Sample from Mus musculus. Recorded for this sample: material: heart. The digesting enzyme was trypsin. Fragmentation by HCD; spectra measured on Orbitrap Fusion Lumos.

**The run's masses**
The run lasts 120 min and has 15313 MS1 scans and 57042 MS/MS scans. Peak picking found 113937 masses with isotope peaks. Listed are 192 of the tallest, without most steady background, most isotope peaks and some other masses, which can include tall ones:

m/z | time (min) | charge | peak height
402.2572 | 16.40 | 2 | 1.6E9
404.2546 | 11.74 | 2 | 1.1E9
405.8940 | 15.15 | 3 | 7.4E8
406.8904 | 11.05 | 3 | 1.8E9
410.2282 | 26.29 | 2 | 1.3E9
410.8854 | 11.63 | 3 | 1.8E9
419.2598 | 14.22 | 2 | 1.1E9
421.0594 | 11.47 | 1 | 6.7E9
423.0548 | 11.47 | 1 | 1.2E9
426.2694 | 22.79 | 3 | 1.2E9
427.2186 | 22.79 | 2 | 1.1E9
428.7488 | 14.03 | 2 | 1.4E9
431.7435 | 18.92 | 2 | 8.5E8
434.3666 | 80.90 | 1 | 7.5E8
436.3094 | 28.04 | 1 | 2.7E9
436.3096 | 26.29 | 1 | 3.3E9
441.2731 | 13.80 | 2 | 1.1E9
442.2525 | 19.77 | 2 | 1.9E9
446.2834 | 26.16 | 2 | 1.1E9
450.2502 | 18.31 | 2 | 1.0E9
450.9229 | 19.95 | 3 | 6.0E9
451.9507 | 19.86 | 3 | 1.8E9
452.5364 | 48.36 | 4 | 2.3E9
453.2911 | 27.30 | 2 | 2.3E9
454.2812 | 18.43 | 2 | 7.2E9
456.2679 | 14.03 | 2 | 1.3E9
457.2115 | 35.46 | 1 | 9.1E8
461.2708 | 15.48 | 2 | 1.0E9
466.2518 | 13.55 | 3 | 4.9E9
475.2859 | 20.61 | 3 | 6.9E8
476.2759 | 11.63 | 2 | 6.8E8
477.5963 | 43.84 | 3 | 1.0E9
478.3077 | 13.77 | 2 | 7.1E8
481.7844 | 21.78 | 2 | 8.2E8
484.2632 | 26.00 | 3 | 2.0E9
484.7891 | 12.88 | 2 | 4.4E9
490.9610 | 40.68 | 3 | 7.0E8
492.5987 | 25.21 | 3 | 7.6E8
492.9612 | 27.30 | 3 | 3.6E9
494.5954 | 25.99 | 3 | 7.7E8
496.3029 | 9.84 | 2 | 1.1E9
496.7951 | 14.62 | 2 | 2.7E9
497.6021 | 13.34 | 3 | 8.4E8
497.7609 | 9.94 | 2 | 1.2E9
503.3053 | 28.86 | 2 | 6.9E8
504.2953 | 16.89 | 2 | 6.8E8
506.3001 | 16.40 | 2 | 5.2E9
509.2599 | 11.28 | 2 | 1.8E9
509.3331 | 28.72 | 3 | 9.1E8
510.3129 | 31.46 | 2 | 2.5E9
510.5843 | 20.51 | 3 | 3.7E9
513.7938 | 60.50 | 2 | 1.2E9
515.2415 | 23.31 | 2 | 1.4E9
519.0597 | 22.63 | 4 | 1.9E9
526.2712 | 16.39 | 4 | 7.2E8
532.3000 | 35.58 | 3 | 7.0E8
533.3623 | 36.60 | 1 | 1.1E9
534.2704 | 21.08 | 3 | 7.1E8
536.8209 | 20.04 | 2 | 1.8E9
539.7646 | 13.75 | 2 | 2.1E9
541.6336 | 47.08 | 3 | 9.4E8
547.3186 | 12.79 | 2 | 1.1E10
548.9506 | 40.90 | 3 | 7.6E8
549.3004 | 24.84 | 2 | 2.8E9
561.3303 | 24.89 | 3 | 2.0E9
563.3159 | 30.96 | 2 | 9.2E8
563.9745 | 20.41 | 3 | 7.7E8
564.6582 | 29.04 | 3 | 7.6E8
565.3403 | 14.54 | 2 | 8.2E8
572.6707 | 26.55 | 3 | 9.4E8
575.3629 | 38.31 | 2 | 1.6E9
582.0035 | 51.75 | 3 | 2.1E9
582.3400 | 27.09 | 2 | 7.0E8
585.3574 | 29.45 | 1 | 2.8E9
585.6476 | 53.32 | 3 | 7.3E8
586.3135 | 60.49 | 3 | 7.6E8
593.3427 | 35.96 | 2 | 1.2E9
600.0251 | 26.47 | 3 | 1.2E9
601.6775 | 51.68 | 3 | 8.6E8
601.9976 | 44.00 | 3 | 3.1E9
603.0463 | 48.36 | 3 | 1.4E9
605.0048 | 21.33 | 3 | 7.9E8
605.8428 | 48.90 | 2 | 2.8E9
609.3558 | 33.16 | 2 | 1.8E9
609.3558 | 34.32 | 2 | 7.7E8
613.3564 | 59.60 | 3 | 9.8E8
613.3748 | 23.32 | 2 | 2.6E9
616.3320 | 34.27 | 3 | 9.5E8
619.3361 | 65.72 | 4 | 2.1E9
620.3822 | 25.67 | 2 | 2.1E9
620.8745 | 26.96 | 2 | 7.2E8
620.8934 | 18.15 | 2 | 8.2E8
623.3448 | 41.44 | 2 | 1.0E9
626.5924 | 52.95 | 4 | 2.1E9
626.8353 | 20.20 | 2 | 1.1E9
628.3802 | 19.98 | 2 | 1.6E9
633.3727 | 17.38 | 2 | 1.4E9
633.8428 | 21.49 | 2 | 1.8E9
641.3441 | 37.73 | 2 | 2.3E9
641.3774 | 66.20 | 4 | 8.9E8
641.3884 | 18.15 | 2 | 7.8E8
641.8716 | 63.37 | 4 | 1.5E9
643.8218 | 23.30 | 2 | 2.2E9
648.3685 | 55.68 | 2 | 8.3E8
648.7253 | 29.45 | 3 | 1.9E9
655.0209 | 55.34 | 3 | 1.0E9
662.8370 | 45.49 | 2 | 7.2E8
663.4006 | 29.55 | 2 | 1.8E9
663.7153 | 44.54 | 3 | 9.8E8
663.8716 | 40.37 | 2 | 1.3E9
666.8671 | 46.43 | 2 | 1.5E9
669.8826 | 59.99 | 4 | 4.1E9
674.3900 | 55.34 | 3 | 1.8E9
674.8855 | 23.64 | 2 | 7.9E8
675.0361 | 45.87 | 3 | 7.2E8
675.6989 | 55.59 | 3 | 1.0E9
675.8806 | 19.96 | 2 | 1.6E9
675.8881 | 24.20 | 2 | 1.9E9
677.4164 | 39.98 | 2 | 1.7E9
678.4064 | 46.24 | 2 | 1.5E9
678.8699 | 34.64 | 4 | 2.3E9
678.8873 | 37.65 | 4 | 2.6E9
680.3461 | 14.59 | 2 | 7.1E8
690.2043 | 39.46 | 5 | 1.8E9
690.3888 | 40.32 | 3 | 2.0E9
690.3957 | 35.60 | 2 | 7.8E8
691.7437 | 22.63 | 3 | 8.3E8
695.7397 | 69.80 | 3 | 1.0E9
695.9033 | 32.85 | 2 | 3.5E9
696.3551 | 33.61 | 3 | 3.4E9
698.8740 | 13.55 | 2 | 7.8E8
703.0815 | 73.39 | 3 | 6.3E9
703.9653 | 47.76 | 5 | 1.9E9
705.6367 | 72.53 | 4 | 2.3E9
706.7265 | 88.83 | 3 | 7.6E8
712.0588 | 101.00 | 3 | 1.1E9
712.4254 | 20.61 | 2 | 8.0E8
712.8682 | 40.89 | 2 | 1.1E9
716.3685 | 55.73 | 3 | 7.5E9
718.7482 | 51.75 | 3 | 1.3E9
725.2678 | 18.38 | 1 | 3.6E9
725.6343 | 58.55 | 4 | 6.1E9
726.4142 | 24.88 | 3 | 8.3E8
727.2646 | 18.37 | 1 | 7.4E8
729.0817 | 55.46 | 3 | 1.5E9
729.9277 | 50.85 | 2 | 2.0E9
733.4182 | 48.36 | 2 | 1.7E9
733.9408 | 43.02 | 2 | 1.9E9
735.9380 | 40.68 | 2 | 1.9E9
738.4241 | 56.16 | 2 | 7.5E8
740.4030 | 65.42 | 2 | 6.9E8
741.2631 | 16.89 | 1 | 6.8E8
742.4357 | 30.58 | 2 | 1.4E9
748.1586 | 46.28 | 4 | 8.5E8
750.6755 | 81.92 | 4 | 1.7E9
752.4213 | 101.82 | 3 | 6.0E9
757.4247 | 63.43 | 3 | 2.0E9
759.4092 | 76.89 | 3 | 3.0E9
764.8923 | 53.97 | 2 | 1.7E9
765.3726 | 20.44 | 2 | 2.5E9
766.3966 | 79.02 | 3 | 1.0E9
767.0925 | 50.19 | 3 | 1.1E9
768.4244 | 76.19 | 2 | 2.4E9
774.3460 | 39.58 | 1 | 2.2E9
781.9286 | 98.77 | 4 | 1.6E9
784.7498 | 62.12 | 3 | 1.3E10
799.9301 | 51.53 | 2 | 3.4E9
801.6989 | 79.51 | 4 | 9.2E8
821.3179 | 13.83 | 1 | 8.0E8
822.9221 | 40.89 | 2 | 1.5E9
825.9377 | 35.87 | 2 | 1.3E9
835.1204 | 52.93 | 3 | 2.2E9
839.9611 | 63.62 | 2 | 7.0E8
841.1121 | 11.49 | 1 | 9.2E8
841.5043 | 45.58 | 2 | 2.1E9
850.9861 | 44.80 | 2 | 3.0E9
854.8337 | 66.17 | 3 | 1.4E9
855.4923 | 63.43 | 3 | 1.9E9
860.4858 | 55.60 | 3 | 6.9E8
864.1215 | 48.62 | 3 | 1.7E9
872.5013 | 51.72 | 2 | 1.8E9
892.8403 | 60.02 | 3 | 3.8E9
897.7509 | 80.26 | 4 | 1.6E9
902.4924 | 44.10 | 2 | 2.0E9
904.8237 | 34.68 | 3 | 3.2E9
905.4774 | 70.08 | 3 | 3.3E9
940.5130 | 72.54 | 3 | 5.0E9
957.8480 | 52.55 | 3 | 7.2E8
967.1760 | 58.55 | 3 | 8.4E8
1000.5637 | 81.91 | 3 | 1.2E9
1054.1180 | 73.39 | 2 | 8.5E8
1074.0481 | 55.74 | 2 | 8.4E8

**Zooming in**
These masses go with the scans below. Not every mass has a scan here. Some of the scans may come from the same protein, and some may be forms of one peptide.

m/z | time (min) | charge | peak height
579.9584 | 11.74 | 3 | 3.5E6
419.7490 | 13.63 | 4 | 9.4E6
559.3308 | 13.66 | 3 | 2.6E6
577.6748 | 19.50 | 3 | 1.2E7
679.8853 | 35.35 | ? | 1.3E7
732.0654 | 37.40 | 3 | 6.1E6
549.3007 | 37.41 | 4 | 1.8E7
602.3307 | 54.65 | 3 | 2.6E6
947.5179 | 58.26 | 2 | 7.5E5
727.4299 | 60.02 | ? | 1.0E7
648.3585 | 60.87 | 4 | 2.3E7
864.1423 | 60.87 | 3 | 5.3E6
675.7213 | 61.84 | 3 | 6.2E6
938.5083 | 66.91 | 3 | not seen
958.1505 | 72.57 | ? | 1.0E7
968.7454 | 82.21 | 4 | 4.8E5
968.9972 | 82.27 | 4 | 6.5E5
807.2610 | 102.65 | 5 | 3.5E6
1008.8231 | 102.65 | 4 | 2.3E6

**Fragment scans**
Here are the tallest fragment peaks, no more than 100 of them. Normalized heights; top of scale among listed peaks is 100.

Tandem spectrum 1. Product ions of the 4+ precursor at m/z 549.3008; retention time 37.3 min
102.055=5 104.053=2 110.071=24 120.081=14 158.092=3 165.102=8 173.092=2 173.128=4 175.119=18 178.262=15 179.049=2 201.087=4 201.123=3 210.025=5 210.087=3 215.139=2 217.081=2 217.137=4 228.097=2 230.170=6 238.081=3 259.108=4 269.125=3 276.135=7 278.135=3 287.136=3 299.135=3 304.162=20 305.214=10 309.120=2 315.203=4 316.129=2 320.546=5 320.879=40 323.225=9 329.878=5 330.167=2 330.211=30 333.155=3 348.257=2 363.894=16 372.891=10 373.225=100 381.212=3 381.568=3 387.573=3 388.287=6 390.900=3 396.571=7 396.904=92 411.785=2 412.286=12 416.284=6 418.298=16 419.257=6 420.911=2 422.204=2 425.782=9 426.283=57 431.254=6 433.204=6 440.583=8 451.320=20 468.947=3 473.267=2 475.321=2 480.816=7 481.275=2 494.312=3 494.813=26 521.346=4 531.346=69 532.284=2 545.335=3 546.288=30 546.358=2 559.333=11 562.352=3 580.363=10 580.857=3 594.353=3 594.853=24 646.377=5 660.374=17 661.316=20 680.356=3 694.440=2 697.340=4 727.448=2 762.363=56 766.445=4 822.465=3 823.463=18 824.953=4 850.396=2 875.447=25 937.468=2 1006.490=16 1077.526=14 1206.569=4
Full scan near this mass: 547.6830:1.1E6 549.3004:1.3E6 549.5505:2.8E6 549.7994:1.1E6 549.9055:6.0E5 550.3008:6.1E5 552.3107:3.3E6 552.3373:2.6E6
Proposed peptides:
* [+304.2071]-NK[+304.2071]HEAMITDLEER	0.99
Explained peaks:
- y1, 175.119
- y2, 304.162
- y3, 433.204
- y4, 546.288
- y5, 661.316
- y6, 762.363
- y7, 875.447
- y8, 1006.490
- y9, 1077.526
- y10, 1206.569
- b1, 419.257
- b2 2+, 426.283
- b3 2+, 494.813
- b3 3+, 330.211
- b4 2+, 559.333
- b4 3+, 373.225
- b5 2+, 594.853
- b5 3+, 396.904
- b6 2+, 660.374
- b6 3+, 440.583
- b9 2+, 824.953
- y1-NH3, 158.092
- y2-NH3, 287.136
- internal-EA-CO, 173.092
- internal-EA, 201.087
- internal-IT, 215.139
- internal-TD, 217.081
- internal-ITD, 330.167
- imm. E, 102.055
- imm. M, 104.053
- imm. H, 110.071
- cleaved tag, 305.214

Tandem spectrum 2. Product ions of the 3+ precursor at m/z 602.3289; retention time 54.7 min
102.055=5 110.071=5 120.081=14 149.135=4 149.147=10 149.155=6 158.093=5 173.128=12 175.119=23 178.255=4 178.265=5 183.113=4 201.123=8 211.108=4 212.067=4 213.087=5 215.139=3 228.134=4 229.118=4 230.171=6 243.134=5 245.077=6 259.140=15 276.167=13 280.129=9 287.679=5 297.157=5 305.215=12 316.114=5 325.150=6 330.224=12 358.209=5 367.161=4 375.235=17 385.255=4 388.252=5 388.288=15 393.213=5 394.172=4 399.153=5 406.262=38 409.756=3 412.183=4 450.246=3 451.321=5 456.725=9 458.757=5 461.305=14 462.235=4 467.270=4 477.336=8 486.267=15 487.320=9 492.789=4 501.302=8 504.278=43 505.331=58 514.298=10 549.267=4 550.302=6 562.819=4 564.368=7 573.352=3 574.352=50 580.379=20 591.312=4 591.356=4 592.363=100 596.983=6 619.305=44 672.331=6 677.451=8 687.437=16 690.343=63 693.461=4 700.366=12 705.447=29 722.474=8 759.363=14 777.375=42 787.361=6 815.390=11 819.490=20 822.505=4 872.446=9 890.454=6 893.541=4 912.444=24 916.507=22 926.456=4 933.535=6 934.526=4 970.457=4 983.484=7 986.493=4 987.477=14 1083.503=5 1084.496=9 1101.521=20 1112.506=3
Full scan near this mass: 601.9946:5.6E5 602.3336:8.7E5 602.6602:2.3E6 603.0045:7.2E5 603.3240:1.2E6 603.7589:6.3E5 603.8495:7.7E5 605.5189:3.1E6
Proposed peptides:
* [+304.2071]-TVSLNNLS[-18.0106]ADEVTR	0.65
* something else	0.35
Explained peaks:
- y1, 175.119
- y2, 276.167
- y3, 375.235
- y4, 504.278
- y5, 619.305
- y6, 690.343
- y7, 759.363
- y8, 872.446
- y9, 986.493
- y13 2+, 700.366
- b1, 406.262
- b2, 505.331
- b3, 592.363
- b4, 705.447
- b5, 819.490
- b6, 933.535
- y1-NH3, 158.093
- y2-NH3, 259.140
- y3-NH3, 358.209
- y4-H2O, 486.267
- y6-H2O, 672.331
- y10-NH3, 1083.503
- b2-H2O, 487.320
- b3-H2O, 574.352
- b4-H2O, 687.437
- b6-NH3, 916.507
- a2, 477.336
- a3, 564.368
- a4, 677.451
- internal-SL-CO, 173.128
- internal-LS[-18.0106], 183.113
- internal-SL, 201.123
- internal-EV-H2O, 211.108
- internal-LN, 228.134
- internal-EV, 229.118
- internal-DE, 245.077
- internal-NLS[-18.0106], 297.157
- internal-ADE, 316.114
- imm. E, 102.055
- cleaved tag, 305.215

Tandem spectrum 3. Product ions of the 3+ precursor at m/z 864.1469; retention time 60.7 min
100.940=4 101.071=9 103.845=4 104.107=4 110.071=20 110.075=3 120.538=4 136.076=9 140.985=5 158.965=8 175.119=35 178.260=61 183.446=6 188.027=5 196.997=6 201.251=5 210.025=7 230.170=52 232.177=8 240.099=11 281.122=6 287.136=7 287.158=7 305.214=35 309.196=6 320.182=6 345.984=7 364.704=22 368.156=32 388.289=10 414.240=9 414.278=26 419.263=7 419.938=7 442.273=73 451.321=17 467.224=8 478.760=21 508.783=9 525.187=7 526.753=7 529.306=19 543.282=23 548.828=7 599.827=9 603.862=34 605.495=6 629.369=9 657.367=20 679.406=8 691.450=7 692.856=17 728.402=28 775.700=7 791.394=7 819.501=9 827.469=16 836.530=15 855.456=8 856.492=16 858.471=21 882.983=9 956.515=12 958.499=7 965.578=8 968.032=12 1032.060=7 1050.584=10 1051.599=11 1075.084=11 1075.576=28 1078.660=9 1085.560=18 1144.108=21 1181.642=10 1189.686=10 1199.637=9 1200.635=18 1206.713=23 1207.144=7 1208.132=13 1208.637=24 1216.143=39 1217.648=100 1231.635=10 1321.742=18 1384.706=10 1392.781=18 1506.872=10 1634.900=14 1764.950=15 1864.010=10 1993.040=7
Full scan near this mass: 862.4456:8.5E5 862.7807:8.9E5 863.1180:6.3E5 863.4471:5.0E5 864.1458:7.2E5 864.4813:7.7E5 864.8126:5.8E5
Proposed peptides:
* [+304.2071]-HSQAVEELADQLEQTK[+304.2071]R	0.99
Explained peaks:
- y1, 175.119
- y4, 836.530
- y5, 965.578
- y6, 1078.660
- y7, 1206.713
- y7 2+, 603.862
- y8, 1321.742
- y9, 1392.781
- y11, 1634.900
- y16 2+, 1075.084
- b1, 442.273
- b2, 529.306
- b3, 657.367
- b4, 728.402
- b4 2+, 364.704
- b5, 827.469
- b5 2+, 414.240
- b6, 956.515
- b6 2+, 478.760
- b7, 1085.560
- b7 2+, 543.282
- b8 2+, 599.827
- b10, 1384.706
- b10 2+, 692.856
- y3-NH3, 691.450
- y4-NH3, 819.501
- y7-NH3, 1189.686
- b3-H2O 2+, 320.182
- b16-H2O 2+, 1199.637
- a1, 414.278
- a3, 629.369
- parent-NH3 3+, 858.471
- internal-SQA, 287.136
- imm. Q, 101.071
- imm. H, 110.071
- cleaved tag, 305.214
- y16 2+ M+1, 1075.576

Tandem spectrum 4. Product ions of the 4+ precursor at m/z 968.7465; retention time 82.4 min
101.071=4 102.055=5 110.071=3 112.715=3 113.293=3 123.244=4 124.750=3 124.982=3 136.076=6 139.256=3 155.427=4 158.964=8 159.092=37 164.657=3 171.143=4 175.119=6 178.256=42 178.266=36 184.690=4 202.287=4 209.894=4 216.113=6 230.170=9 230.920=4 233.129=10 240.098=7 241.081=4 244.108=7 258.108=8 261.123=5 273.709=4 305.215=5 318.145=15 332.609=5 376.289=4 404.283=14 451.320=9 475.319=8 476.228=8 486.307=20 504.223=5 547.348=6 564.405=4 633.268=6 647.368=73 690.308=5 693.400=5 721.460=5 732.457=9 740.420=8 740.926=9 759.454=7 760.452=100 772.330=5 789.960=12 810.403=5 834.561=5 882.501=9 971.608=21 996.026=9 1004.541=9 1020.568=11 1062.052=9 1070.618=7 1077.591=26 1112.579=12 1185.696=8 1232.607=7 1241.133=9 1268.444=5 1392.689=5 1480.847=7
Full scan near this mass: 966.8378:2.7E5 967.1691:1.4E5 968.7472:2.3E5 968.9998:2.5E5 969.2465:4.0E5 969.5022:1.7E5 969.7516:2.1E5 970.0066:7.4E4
Proposed peptides:
* [+304.2071]-VAGDLPYGWEQETDENGQVFFVDHINK[+304.2071]R	0.99
Explained peaks:
- y1, 175.119
- y3, 721.460
- y5, 971.608
- y5 2+, 486.307
- y7, 1185.696
- y9 2+, 740.420
- y10 2+, 789.960
- y12 2+, 882.501
- b1, 404.283
- b2, 475.319
- b4, 647.368
- b5, 760.452
- b7, 1020.568
- b8, 1077.591
- a1, 376.289
- a5, 732.457
- internal-GW-CO, 216.113
- internal-PY-CO, 233.129
- internal-EQ-H2O, 240.098
- internal-GW, 244.108
- internal-EQ, 258.108
- internal-PY, 261.123
- internal-PYG, 318.145
- internal-PYGW, 504.223
- internal-PYGWE, 633.268
- imm. Q, 101.071
- imm. E, 102.055
- imm. H, 110.071
- imm. Y, 136.076
- imm. W, 159.092
- cleaved tag, 305.215
- y9 2+ M+1, 740.926

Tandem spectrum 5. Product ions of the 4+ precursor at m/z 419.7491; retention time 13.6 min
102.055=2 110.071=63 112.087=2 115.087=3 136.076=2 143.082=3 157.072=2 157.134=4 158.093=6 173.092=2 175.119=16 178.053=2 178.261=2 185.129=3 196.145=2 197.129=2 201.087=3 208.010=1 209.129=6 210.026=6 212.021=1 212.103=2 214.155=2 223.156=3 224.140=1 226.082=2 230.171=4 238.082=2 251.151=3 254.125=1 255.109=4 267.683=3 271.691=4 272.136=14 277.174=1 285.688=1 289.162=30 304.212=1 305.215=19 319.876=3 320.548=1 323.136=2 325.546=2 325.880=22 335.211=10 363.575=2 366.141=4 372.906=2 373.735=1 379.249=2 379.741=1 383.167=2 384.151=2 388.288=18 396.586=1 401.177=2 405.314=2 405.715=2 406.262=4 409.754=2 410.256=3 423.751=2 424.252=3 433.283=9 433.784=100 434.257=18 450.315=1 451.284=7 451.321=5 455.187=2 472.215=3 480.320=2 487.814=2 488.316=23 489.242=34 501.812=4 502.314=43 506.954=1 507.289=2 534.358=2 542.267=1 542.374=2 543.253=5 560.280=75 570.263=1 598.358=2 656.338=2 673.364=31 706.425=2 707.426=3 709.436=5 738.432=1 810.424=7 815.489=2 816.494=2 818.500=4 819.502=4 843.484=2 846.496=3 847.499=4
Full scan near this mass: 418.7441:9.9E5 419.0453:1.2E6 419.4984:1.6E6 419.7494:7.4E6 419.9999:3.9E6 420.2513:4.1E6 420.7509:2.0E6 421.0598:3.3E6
Proposed peptides:
* [+304.2071]-EK[+304.2071]HLAAENR	0.99
Explained peaks:
- y1, 175.119
- y2, 289.162
- y4, 489.242
- y5, 560.280
- y6, 673.364
- y7, 810.424
- y7 2+, 405.715
- b1, 434.257
- b2 2+, 433.784
- b3 2+, 502.314
- b3 3+, 335.211
- b4 3+, 372.906
- b5 3+, 396.586
- y1-NH3, 158.093
- y2-NH3, 272.136
- y3-NH3, 401.177
- y4-NH3, 472.215
- y5-H2O, 542.267
- y5-NH3, 543.253
- y6-NH3, 656.338
- a1, 406.262
- internal-AA-CO, 115.087
- internal-AA, 143.082
- internal-LA-CO, 157.134
- internal-AE-CO, 173.092
- internal-LA, 185.129
- internal-AE, 201.087
- internal-HL-CO, 223.156
- internal-HL, 251.151
- imm. E, 102.055
- imm. H, 110.071
- imm. R-NH3, 112.087
- cleaved tag, 305.215

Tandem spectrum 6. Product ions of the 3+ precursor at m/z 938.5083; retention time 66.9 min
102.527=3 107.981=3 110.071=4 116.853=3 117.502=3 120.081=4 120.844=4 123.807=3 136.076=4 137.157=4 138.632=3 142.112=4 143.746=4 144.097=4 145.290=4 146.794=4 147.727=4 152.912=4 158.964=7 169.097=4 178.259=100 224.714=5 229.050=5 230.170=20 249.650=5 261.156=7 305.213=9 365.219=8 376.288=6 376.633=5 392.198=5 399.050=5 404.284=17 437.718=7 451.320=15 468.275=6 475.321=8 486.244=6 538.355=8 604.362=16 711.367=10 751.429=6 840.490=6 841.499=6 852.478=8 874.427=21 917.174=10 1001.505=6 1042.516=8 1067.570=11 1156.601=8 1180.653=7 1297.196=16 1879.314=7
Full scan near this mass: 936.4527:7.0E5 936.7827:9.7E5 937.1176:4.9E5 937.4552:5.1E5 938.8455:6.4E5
Proposed peptides:
* [+304.2071]-VAEFTTNLM[+15.9949]EEEEK[+304.2071]SK[+304.2071]	0.99
Explained peaks:
- y1, 451.320
- y2, 538.355
- b1, 404.284
- b2, 475.321
- b3, 604.362
- b4, 751.429
- b5, 852.478
- b7, 1067.570
- b8, 1180.653
- a1, 376.288
- parent-CH4SO 3+, 917.174
- imm. F, 120.081
- cleaved tag, 305.213

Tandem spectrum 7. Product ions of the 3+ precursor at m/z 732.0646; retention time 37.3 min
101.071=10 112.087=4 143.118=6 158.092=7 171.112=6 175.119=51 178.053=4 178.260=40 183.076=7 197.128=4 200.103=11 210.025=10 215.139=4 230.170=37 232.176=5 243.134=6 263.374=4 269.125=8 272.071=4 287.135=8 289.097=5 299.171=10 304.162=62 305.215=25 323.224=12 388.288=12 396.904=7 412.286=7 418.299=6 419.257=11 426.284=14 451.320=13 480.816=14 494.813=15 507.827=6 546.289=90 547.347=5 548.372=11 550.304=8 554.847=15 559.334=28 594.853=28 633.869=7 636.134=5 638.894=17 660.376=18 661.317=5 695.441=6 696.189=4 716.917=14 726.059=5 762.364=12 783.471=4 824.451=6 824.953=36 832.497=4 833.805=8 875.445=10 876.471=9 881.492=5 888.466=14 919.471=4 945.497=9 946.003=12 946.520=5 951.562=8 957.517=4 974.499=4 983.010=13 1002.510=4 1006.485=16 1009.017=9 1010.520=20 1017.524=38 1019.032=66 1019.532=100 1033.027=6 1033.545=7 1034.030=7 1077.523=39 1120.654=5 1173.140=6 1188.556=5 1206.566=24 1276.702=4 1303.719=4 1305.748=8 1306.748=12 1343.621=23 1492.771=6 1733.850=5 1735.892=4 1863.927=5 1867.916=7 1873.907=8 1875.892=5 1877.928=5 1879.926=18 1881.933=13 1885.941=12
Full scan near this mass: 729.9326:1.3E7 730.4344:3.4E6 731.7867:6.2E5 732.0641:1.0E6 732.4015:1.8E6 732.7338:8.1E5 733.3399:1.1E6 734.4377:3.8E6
Same neutral mass as scan 1, in a different charge state and at about the same time. The peaks in common include that scan's y2, y4, y5, y6, y7, y8, y9 and y10.
Proposed peptides:
* [+304.2071]-NK[+304.2071]HEAMITDLEER	0.99
Explained peaks:
- y1, 175.119
- y2, 304.162
- y4, 546.289
- y5, 661.317
- y6, 762.364
- y7, 875.445
- y8, 1006.485
- y9, 1077.523
- y10, 1206.566
- y11, 1343.621
- y12 2+, 888.466
- b1, 419.257
- b2 2+, 426.284
- b3 2+, 494.813
- b4 2+, 559.334
- b5 2+, 594.853
- b6 2+, 660.376
- b7 2+, 716.917
- b9 2+, 824.953
- b10 2+, 881.492
- y1-NH3, 158.092
- y2-NH3, 287.135
- y10-H2O, 1188.556
- parent-H2O 3+, 726.059
- internal-IT-H2O, 197.128
- internal-IT, 215.139
- internal-LE, 243.134
- imm. R-NH3, 112.087
- cleaved tag, 305.215

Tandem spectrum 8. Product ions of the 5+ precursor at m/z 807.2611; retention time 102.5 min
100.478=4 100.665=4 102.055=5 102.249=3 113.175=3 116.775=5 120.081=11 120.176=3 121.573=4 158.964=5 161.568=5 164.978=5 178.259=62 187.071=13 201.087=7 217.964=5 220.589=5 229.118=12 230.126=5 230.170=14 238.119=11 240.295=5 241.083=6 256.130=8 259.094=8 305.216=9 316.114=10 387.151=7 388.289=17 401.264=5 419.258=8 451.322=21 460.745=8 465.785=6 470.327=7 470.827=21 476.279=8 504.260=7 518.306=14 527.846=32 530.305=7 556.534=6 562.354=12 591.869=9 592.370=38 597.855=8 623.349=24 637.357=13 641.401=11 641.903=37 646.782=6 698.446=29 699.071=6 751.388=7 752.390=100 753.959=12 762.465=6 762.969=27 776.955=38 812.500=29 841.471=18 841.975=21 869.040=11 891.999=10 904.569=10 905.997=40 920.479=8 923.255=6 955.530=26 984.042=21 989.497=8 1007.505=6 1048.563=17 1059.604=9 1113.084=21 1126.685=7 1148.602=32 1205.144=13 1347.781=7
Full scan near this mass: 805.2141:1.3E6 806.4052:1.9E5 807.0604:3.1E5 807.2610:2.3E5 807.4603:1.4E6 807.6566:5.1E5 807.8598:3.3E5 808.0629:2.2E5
Proposed peptides:
* [+304.2071]-NGFEPASLK[+304.2071]EEVGEEAIVELVENGK[+304.2071]K[+304.2071]	0.99
Explained peaks:
- y1, 451.322
- y3 2+, 470.827
- y4 2+, 527.846
- y5 2+, 592.370
- y6 2+, 641.903
- y7 2+, 698.446
- y8 2+, 762.969
- y9 2+, 812.500
- y10 2+, 869.040
- y11 2+, 904.569
- b1, 419.258
- b2, 476.279
- b3, 623.349
- b4, 752.390
- b6, 920.479
- b7, 1007.505
- b9 2+, 776.955
- b10 2+, 841.471
- b11 2+, 905.997
- b12 2+, 955.530
- b13 2+, 984.042
- b14 2+, 1048.563
- b15 2+, 1113.084
- b16 2+, 1148.602
- b17 2+, 1205.144
- y8-H2O 2+, 753.959
- b7-H2O, 989.497
- internal-GE, 187.071
- internal-EA, 201.087
- internal-EV, 229.118
- internal-PAS-H2O, 238.119
- internal-EE-H2O, 241.083
- internal-PAS, 256.130
- internal-EE, 259.094
- internal-GEE, 316.114
- internal-GEEA, 387.151
- internal-K[+304.2071]E, 562.354
- internal-SLK[+304.2071]E, 762.465
- imm. E, 102.055
- imm. F, 120.081
- cleaved tag, 305.216
- b10 2+ M+1, 841.975

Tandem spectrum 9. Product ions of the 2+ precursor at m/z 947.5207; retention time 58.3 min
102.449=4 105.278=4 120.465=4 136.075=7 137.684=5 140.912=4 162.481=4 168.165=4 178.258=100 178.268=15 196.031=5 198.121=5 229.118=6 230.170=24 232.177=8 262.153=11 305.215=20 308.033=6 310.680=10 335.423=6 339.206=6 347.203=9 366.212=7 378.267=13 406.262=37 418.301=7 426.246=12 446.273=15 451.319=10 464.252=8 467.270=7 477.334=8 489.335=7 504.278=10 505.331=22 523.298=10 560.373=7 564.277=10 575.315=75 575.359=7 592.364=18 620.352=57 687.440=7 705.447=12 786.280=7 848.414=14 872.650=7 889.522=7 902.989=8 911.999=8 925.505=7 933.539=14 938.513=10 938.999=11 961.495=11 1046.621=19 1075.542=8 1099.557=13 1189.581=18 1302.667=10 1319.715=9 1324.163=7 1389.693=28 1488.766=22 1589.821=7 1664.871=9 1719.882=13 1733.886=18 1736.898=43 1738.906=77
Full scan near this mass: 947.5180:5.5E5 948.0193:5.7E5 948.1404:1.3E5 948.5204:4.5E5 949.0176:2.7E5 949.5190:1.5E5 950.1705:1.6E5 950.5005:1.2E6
Proposed peptides:
* [+304.2071]-TVSLNNLSADEVTRA	0.90
Explained peaks:
- y3, 347.203
- y4, 446.273
- y5, 575.315
- y8, 848.414
- y9, 961.495
- y10, 1075.542
- y11, 1189.581
- y12, 1302.667
- y13, 1389.693
- y14, 1488.766
- b1, 406.262
- b2, 505.331
- b3, 592.364
- b4, 705.447
- b6, 933.539
- b7, 1046.621
- b10, 1319.715
- b14 2+, 902.989
- b4-H2O, 687.440
- a1, 378.267
- a2, 477.334
- parent-H2O 2+, 938.513
- parent-NH3 2+, 938.999
- cleaved tag, 305.215

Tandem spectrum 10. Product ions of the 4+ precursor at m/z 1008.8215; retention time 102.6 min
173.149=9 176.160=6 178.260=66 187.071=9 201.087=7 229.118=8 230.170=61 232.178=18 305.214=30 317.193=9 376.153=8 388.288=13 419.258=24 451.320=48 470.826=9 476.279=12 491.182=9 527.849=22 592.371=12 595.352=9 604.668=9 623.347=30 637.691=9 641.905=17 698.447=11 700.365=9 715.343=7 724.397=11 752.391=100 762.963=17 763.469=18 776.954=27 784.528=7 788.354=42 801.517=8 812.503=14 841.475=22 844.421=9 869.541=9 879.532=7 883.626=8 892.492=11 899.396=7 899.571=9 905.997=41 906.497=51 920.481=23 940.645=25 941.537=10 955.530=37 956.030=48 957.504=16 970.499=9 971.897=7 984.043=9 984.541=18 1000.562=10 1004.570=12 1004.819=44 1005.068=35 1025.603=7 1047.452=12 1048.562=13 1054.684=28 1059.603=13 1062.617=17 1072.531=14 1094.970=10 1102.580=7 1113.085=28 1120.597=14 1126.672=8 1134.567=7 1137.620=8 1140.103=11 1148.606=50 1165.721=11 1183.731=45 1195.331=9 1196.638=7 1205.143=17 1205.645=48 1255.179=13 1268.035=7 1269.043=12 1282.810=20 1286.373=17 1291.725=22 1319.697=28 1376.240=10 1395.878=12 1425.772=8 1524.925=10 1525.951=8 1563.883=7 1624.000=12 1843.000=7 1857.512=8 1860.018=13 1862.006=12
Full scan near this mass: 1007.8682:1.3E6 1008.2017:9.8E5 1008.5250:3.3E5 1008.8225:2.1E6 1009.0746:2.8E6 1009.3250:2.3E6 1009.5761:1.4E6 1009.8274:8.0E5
Same neutral mass as scan 8, in a different charge state and at about the same time. The peaks in common include scan 8's y1, y3 2+, y4 2+, y5 2+, y6 2+, y7 2+, y8 2+ and y9 2+.
Proposed peptides:
* [+304.2071]-NGFEPASLK[+304.2071]EEVGEEAIVELVENGK[+304.2071]K[+304.2071]	0.99
Explained peaks:
- y1, 451.320
- y2, 883.626
- y3, 940.645
- y3 2+, 470.826
- y4, 1054.684
- y4 2+, 527.849
- y5, 1183.731
- y5 2+, 592.371
- y6, 1282.810
- y6 2+, 641.905
- y7, 1395.878
- y7 2+, 698.447
- y8, 1524.925
- y8 2+, 762.963
- y9, 1624.000
- y9 2+, 812.503
- b1, 419.258
- b2, 476.279
- b3, 623.347
- b4, 752.391
- b6, 920.481
- b8, 1120.597
- b9 2+, 776.954
- b10 2+, 841.475
- b11 2+, 905.997
- b12 2+, 955.530
- b13 2+, 984.043
- b14 2+, 1048.562
- b15 2+, 1113.085
- b16 2+, 1148.606
- b17 2+, 1205.143
- y5-H2O, 1165.721
- b8-H2O, 1102.580
- b17-NH3 2+, 1196.638
- a3, 595.352
- a4, 724.397
- a6, 892.492
- parent-NH3 4+, 1004.570
- internal-GE, 187.071
- internal-EA, 201.087
- internal-EV, 229.118
- internal-PASLK[+304.2071], 801.517
- cleaved tag, 305.214
- y8 2+ M+1, 763.469
- b11 2+ M+1, 906.497
- b12 2+ M+1, 956.030
- b13 2+ M+1, 984.541
- parent-NH3 4+ M+1, 1004.819
- parent-NH3 4+ M+2, 1005.068
- b17 2+ M+1, 1205.645

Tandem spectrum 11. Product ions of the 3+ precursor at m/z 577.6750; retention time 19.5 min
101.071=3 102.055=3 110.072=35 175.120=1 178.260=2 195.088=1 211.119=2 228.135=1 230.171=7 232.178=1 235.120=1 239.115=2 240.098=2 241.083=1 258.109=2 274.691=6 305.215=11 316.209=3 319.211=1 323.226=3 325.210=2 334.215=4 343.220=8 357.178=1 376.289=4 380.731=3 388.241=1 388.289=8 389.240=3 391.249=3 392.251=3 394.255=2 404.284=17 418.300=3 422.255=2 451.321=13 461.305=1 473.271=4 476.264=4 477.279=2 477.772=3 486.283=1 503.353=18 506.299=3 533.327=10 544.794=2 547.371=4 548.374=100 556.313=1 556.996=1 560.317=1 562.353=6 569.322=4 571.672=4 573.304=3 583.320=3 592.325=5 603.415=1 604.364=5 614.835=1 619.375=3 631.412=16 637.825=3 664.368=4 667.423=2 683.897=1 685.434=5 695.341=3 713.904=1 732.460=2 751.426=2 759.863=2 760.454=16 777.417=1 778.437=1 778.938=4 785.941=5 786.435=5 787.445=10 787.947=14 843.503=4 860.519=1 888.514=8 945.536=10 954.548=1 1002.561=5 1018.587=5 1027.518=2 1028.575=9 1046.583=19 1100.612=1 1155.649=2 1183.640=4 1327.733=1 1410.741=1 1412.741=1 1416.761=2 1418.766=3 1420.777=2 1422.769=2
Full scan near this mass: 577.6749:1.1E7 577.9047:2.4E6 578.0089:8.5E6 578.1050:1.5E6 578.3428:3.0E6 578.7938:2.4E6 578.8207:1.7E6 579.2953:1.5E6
Proposed peptides:
* [+304.2071]-VVQEQGTHPK[+304.2071]	0.99
Explained peaks:
- y1, 451.321
- y2, 548.374
- y2 2+, 274.691
- y3, 685.434
- y3 2+, 343.220
- y5, 843.503
- y5 2+, 422.255
- y6 2+, 486.283
- y7, 1100.612
- y8 2+, 614.835
- y9, 1327.733
- y9 2+, 664.368
- b1, 404.284
- b2, 503.353
- b3, 631.412
- b4, 760.454
- b5, 888.514
- b6, 945.536
- b7, 1046.583
- b8, 1183.640
- b8 2+, 592.325
- y3-H2O, 667.423
- y6-H2O 2+, 477.279
- y6-NH3 2+, 477.772
- b7-H2O, 1028.575
- b8-H2O 2+, 583.320
- a1, 376.289
- a3, 603.415
- a4, 732.460
- a5, 860.519
- a7, 1018.587
- a8, 1155.649
- parent-H2O 3+, 571.672
- internal-TH-CO, 211.119
- internal-VQ, 228.135
- internal-HP, 235.120
- internal-TH, 239.115
- internal-QE-H2O, 240.098
- internal-QE, 258.109
- internal-VQE, 357.178
- imm. Q, 101.071
- imm. E, 102.055
- imm. H, 110.072
- cleaved tag, 305.215

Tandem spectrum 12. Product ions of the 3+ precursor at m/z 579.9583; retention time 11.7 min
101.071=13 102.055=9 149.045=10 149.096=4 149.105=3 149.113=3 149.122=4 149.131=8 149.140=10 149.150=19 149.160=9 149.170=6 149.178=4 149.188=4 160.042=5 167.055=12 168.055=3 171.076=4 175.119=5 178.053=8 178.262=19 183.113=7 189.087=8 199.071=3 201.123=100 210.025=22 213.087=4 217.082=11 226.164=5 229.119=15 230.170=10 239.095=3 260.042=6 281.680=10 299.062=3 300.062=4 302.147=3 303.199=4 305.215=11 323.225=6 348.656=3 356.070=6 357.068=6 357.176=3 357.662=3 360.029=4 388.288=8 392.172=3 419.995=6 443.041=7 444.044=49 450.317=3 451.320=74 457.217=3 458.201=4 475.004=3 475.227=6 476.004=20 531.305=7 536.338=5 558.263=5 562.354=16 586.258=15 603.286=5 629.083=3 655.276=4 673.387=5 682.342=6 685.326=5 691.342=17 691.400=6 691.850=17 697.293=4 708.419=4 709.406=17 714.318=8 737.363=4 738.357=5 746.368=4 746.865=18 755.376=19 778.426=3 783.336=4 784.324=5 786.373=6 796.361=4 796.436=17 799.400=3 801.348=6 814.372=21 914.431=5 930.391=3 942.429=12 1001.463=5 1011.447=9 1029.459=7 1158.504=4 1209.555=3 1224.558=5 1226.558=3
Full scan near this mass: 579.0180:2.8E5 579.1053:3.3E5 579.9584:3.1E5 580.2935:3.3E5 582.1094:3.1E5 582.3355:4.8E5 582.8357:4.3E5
Proposed peptides:
* DLQGRDEQSEEK[+304.2071]	0.99
Explained peaks:
- y1, 451.320
- y1 2+, 226.164
- y3, 709.406
- y4, 796.436
- y9 2+, 691.342
- y10 2+, 755.376
- b2, 229.119
- b3, 357.176
- b6, 685.326
- b7, 814.372
- b8, 942.429
- b9, 1029.459
- b10, 1158.504
- y2-H2O, 562.354
- y2-H2O 2+, 281.680
- y3-H2O, 691.400
- y4-H2O, 778.426
- y9-H2O 2+, 682.342
- y10-H2O 2+, 746.368
- y10-NH3 2+, 746.865
- b7-H2O, 796.361
- b9-H2O, 1011.447
- a2, 201.123
- a7, 786.373
- a8, 914.431
- a9, 1001.463
- internal-SE-CO, 189.087
- internal-SE-H2O, 199.071
- internal-SE, 217.082
- internal-QGRD, 457.217
- internal-GRDE, 458.201
- imm. Q, 101.071
- imm. E, 102.055
- cleaved tag, 305.215
- y9 2+ M+1, 691.850

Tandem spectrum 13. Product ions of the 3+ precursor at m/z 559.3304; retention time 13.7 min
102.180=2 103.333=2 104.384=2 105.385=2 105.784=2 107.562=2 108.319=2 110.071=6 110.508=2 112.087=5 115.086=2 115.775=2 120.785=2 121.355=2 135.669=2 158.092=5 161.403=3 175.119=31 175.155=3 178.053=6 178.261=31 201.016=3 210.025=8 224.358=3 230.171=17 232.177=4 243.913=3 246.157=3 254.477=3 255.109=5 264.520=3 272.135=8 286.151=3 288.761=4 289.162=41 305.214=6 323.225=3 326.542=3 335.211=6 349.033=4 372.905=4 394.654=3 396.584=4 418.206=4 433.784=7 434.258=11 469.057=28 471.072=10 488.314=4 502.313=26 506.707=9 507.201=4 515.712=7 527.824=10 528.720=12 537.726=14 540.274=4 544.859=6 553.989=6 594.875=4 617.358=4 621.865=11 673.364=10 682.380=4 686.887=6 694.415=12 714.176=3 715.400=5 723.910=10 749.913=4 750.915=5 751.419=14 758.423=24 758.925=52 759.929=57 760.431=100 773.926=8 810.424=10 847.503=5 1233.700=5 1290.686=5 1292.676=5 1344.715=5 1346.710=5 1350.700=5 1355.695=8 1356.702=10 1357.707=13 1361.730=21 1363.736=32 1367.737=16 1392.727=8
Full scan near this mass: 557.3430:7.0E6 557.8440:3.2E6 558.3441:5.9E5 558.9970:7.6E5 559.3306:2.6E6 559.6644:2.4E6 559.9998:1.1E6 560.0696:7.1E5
Same neutral mass as scan 5, in a different charge state and at about the same time. Recurring here: scan 5's b1, b2 2+, b3 2+, y1, y2, y6 and y7.
Proposed peptides:
* [+304.2071]-EK[+304.2071]HLAAENR	0.98
Explained peaks:
- y1, 175.119
- y2, 289.162
- y3, 418.206
- y6, 673.364
- y7, 810.424
- y8 2+, 621.865
- b1, 434.258
- b2 2+, 433.784
- b3 2+, 502.313
- b7 2+, 694.415
- y1-NH3, 158.092
- y2-NH3, 272.135
- imm. H, 110.071
- imm. R-NH3, 112.087
- cleaved tag, 305.214

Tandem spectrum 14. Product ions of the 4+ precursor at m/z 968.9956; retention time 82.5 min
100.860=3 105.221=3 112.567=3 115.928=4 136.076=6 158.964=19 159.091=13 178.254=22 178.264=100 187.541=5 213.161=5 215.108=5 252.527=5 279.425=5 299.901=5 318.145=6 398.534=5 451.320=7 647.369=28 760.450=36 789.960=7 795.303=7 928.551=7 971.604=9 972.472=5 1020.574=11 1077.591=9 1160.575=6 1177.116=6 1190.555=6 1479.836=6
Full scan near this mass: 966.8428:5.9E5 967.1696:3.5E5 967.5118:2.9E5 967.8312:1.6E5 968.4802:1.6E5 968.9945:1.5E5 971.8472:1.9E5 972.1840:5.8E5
Proposed peptides:
* [+304.2071]-VAGDLPYGWEQETDENGQVFFVDHINK[+304.2071]R isolated at M+1	0.70
* [+304.2071]-VAGDLPYGWEQETDEN[+0.9840]GQVFFVDHINK[+304.2071]R	0.15
* something else	0.15
The extra dalton could be deamidation or an isotope peak.
Explained peaks for the leading candidate:
- y5, 971.604
- y9, 1479.836
- y10 2+, 789.960
- b4, 647.369
- b5, 760.450
- b7, 1020.574
- b8, 1077.591
- internal-PYG, 318.145
- imm. Y, 136.076
- imm. W, 159.091

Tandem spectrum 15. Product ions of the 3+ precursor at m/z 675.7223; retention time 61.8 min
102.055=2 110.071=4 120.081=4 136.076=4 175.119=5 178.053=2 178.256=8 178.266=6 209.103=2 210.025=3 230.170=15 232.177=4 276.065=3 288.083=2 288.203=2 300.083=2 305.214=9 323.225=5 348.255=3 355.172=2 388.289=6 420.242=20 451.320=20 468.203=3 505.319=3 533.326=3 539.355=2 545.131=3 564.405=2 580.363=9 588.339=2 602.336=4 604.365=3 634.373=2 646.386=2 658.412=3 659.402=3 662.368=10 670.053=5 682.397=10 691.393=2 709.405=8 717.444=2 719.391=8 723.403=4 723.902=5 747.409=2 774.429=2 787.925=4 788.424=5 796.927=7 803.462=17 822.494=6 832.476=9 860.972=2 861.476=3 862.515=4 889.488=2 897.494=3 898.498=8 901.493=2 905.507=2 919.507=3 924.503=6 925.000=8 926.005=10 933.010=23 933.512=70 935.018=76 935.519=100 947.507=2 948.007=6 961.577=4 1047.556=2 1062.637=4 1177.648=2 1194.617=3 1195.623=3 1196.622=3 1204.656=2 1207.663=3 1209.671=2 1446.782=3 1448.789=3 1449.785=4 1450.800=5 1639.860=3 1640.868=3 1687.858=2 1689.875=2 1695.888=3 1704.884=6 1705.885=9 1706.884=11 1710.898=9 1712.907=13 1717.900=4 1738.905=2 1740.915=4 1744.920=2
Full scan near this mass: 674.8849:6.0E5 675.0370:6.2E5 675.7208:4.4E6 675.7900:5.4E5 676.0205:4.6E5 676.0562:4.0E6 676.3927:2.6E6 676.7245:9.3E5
Proposed peptides:
* [+304.2071]-DLEGLSQRLEEK[+304.2071]	0.99
Explained peaks:
- y1, 451.320
- y2, 580.363
- y3, 709.405
- y4, 822.494
- y9 2+, 682.397
- y11 2+, 803.462
- b1, 420.242
- b2, 533.326
- b3, 662.368
- b4, 719.391
- b5, 832.476
- b6, 919.507
- b7, 1047.556
- b8 2+, 602.336
- b10 2+, 723.403
- b11 2+, 787.925
- y3-H2O, 691.393
- y7-H2O 2+, 588.339
- b6-H2O, 901.493
- a3, 634.373
- imm. E, 102.055
- cleaved tag, 305.214
- b10 2+ M+1, 723.902
- b11 2+ M+1, 788.424

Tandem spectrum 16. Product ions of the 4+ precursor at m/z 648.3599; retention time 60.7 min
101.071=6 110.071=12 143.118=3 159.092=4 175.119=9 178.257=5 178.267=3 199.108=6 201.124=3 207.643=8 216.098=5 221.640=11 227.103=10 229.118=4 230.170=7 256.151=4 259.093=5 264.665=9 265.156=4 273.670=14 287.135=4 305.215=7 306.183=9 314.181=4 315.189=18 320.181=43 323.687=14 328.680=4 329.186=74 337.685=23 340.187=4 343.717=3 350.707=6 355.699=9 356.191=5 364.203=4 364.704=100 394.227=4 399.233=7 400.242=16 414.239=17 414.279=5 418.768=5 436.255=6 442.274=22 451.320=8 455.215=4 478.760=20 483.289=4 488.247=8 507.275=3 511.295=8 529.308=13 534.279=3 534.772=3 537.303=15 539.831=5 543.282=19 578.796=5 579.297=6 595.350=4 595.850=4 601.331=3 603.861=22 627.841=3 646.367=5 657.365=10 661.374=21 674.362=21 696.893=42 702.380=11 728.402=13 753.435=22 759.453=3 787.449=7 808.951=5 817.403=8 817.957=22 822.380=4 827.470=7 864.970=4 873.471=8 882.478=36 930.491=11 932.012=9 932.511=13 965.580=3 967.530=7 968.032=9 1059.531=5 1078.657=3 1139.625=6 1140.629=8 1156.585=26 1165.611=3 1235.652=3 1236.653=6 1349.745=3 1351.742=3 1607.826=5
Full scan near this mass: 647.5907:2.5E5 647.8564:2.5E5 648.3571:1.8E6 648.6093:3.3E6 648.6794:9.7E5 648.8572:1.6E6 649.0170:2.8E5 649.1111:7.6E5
Same neutral mass as scan 3, in a different charge state and at about the same time. Recurring here: that scan's b5, b5 2+, b6 2+, b7 2+, y1, y5, y6 and y7 2+.
Proposed peptides:
* [+304.2071]-HSQAVEELADQLEQTK[+304.2071]R	0.99
Explained peaks:
- y1, 175.119
- y4 2+, 418.768
- y5, 965.580
- y5 2+, 483.289
- y6, 1078.657
- y6 2+, 539.831
- y7 2+, 603.861
- y8 2+, 661.374
- y9 2+, 696.893
- y10 2+, 753.435
- y11 2+, 817.957
- y12 2+, 882.478
- y13 2+, 932.012
- y14 2+, 967.530
- b1, 442.274
- b1 2+, 221.640
- b2, 529.308
- b2 2+, 265.156
- b3, 657.365
- b3 2+, 329.186
- b4, 728.402
- b4 2+, 364.704
- b5, 827.470
- b5 2+, 414.239
- b6 2+, 478.760
- b7 2+, 543.282
- y7-NH3 2+, 595.350
- y11-H2O 2+, 808.951
- y12-H2O 2+, 873.471
- b2-H2O, 511.295
- b2-H2O 2+, 256.151
- b3-H2O 2+, 320.181
- b4-H2O 2+, 355.699
- b4-NH3 2+, 356.191
- b7-H2O 2+, 534.279
- b7-NH3 2+, 534.772
- b12-H2O, 1607.826
- a1, 414.279
- internal-VE-CO, 201.124
- internal-SQ, 216.098
- internal-VE, 229.118
- internal-EE, 259.093
- internal-SQA, 287.135
- imm. Q, 101.071
- imm. H, 110.071
- cleaved tag, 305.215
- y7-NH3 2+ M+1, 595.850
- y13 2+ M+1, 932.511
- y14 2+ M+1, 968.032
Another precursor seems to contribute: [+304.2071]-MTHLPELDTLPSER/3 at m/z 648.35, with y4 488.247, b2 537.303, y5 601.331, b3 674.362, y6 702.380, b4 787.449, y7 817.403, y8 930.491, y9 1059.531, y10 1156.585

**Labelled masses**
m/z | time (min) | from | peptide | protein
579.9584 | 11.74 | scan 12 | DLQGRDEQSEEK[+304.2071] | Myh9
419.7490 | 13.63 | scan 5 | [+304.2071]-EK[+304.2071]HLAAENR | Myh9
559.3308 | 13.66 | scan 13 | [+304.2071]-EK[+304.2071]HLAAENR | Myh9
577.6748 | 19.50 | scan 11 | [+304.2071]-VVQEQGTHPK[+304.2071] | Myh9
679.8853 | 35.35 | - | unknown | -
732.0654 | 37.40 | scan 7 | [+304.2071]-NK[+304.2071]HEAMITDLEER | Myh9
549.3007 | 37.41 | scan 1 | [+304.2071]-NK[+304.2071]HEAMITDLEER | Myh9
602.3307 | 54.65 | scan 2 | [+304.2071]-TVSLNNLS[-18.0106]ADEVTR (uncertain) | Ndufa2, if the peptide is right
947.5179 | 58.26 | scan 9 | [+304.2071]-TVSLNNLSADEVTRA | Ndufa2
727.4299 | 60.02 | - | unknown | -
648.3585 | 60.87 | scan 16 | [+304.2071]-HSQAVEELADQLEQTK[+304.2071]R | Myh9
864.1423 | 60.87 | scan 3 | [+304.2071]-HSQAVEELADQLEQTK[+304.2071]R | Myh9
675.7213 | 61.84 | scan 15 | [+304.2071]-DLEGLSQRLEEK[+304.2071] | Myh9
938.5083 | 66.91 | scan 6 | [+304.2071]-VAEFTTNLM[+15.9949]EEEEK[+304.2071]SK[+304.2071] | Myh9
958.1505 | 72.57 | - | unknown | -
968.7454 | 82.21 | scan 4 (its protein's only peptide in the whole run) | [+304.2071]-VAGDLPYGWEQETDENGQVFFVDHINK[+304.2071]R | Wwox (rests on one peptide)
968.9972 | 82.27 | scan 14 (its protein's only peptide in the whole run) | [+304.2071]-VAGDLPYGWEQETDENGQVFFVDHINK[+304.2071]R isolated at M+1 (uncertain) | Wwox (rests on one peptide)
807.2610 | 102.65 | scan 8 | [+304.2071]-NGFEPASLK[+304.2071]EEVGEEAIVELVENGK[+304.2071]K[+304.2071] | Myh9
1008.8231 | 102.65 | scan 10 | [+304.2071]-NGFEPASLK[+304.2071]EEVGEEAIVELVENGK[+304.2071]K[+304.2071] | Myh9

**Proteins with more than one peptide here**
- Scans 1, 3, 5, 6, 7, 8, 10, 11, 12, 13, 15 and 16: 8 peptides of Myosin-9 (Myh9, Q8VDD5). These scans cover residues 39-64, 546-555, 859-867, 1001-1016, 1023-1035, 1194-1210, 1393-1404 and 1572-1583 of its 1960 residues.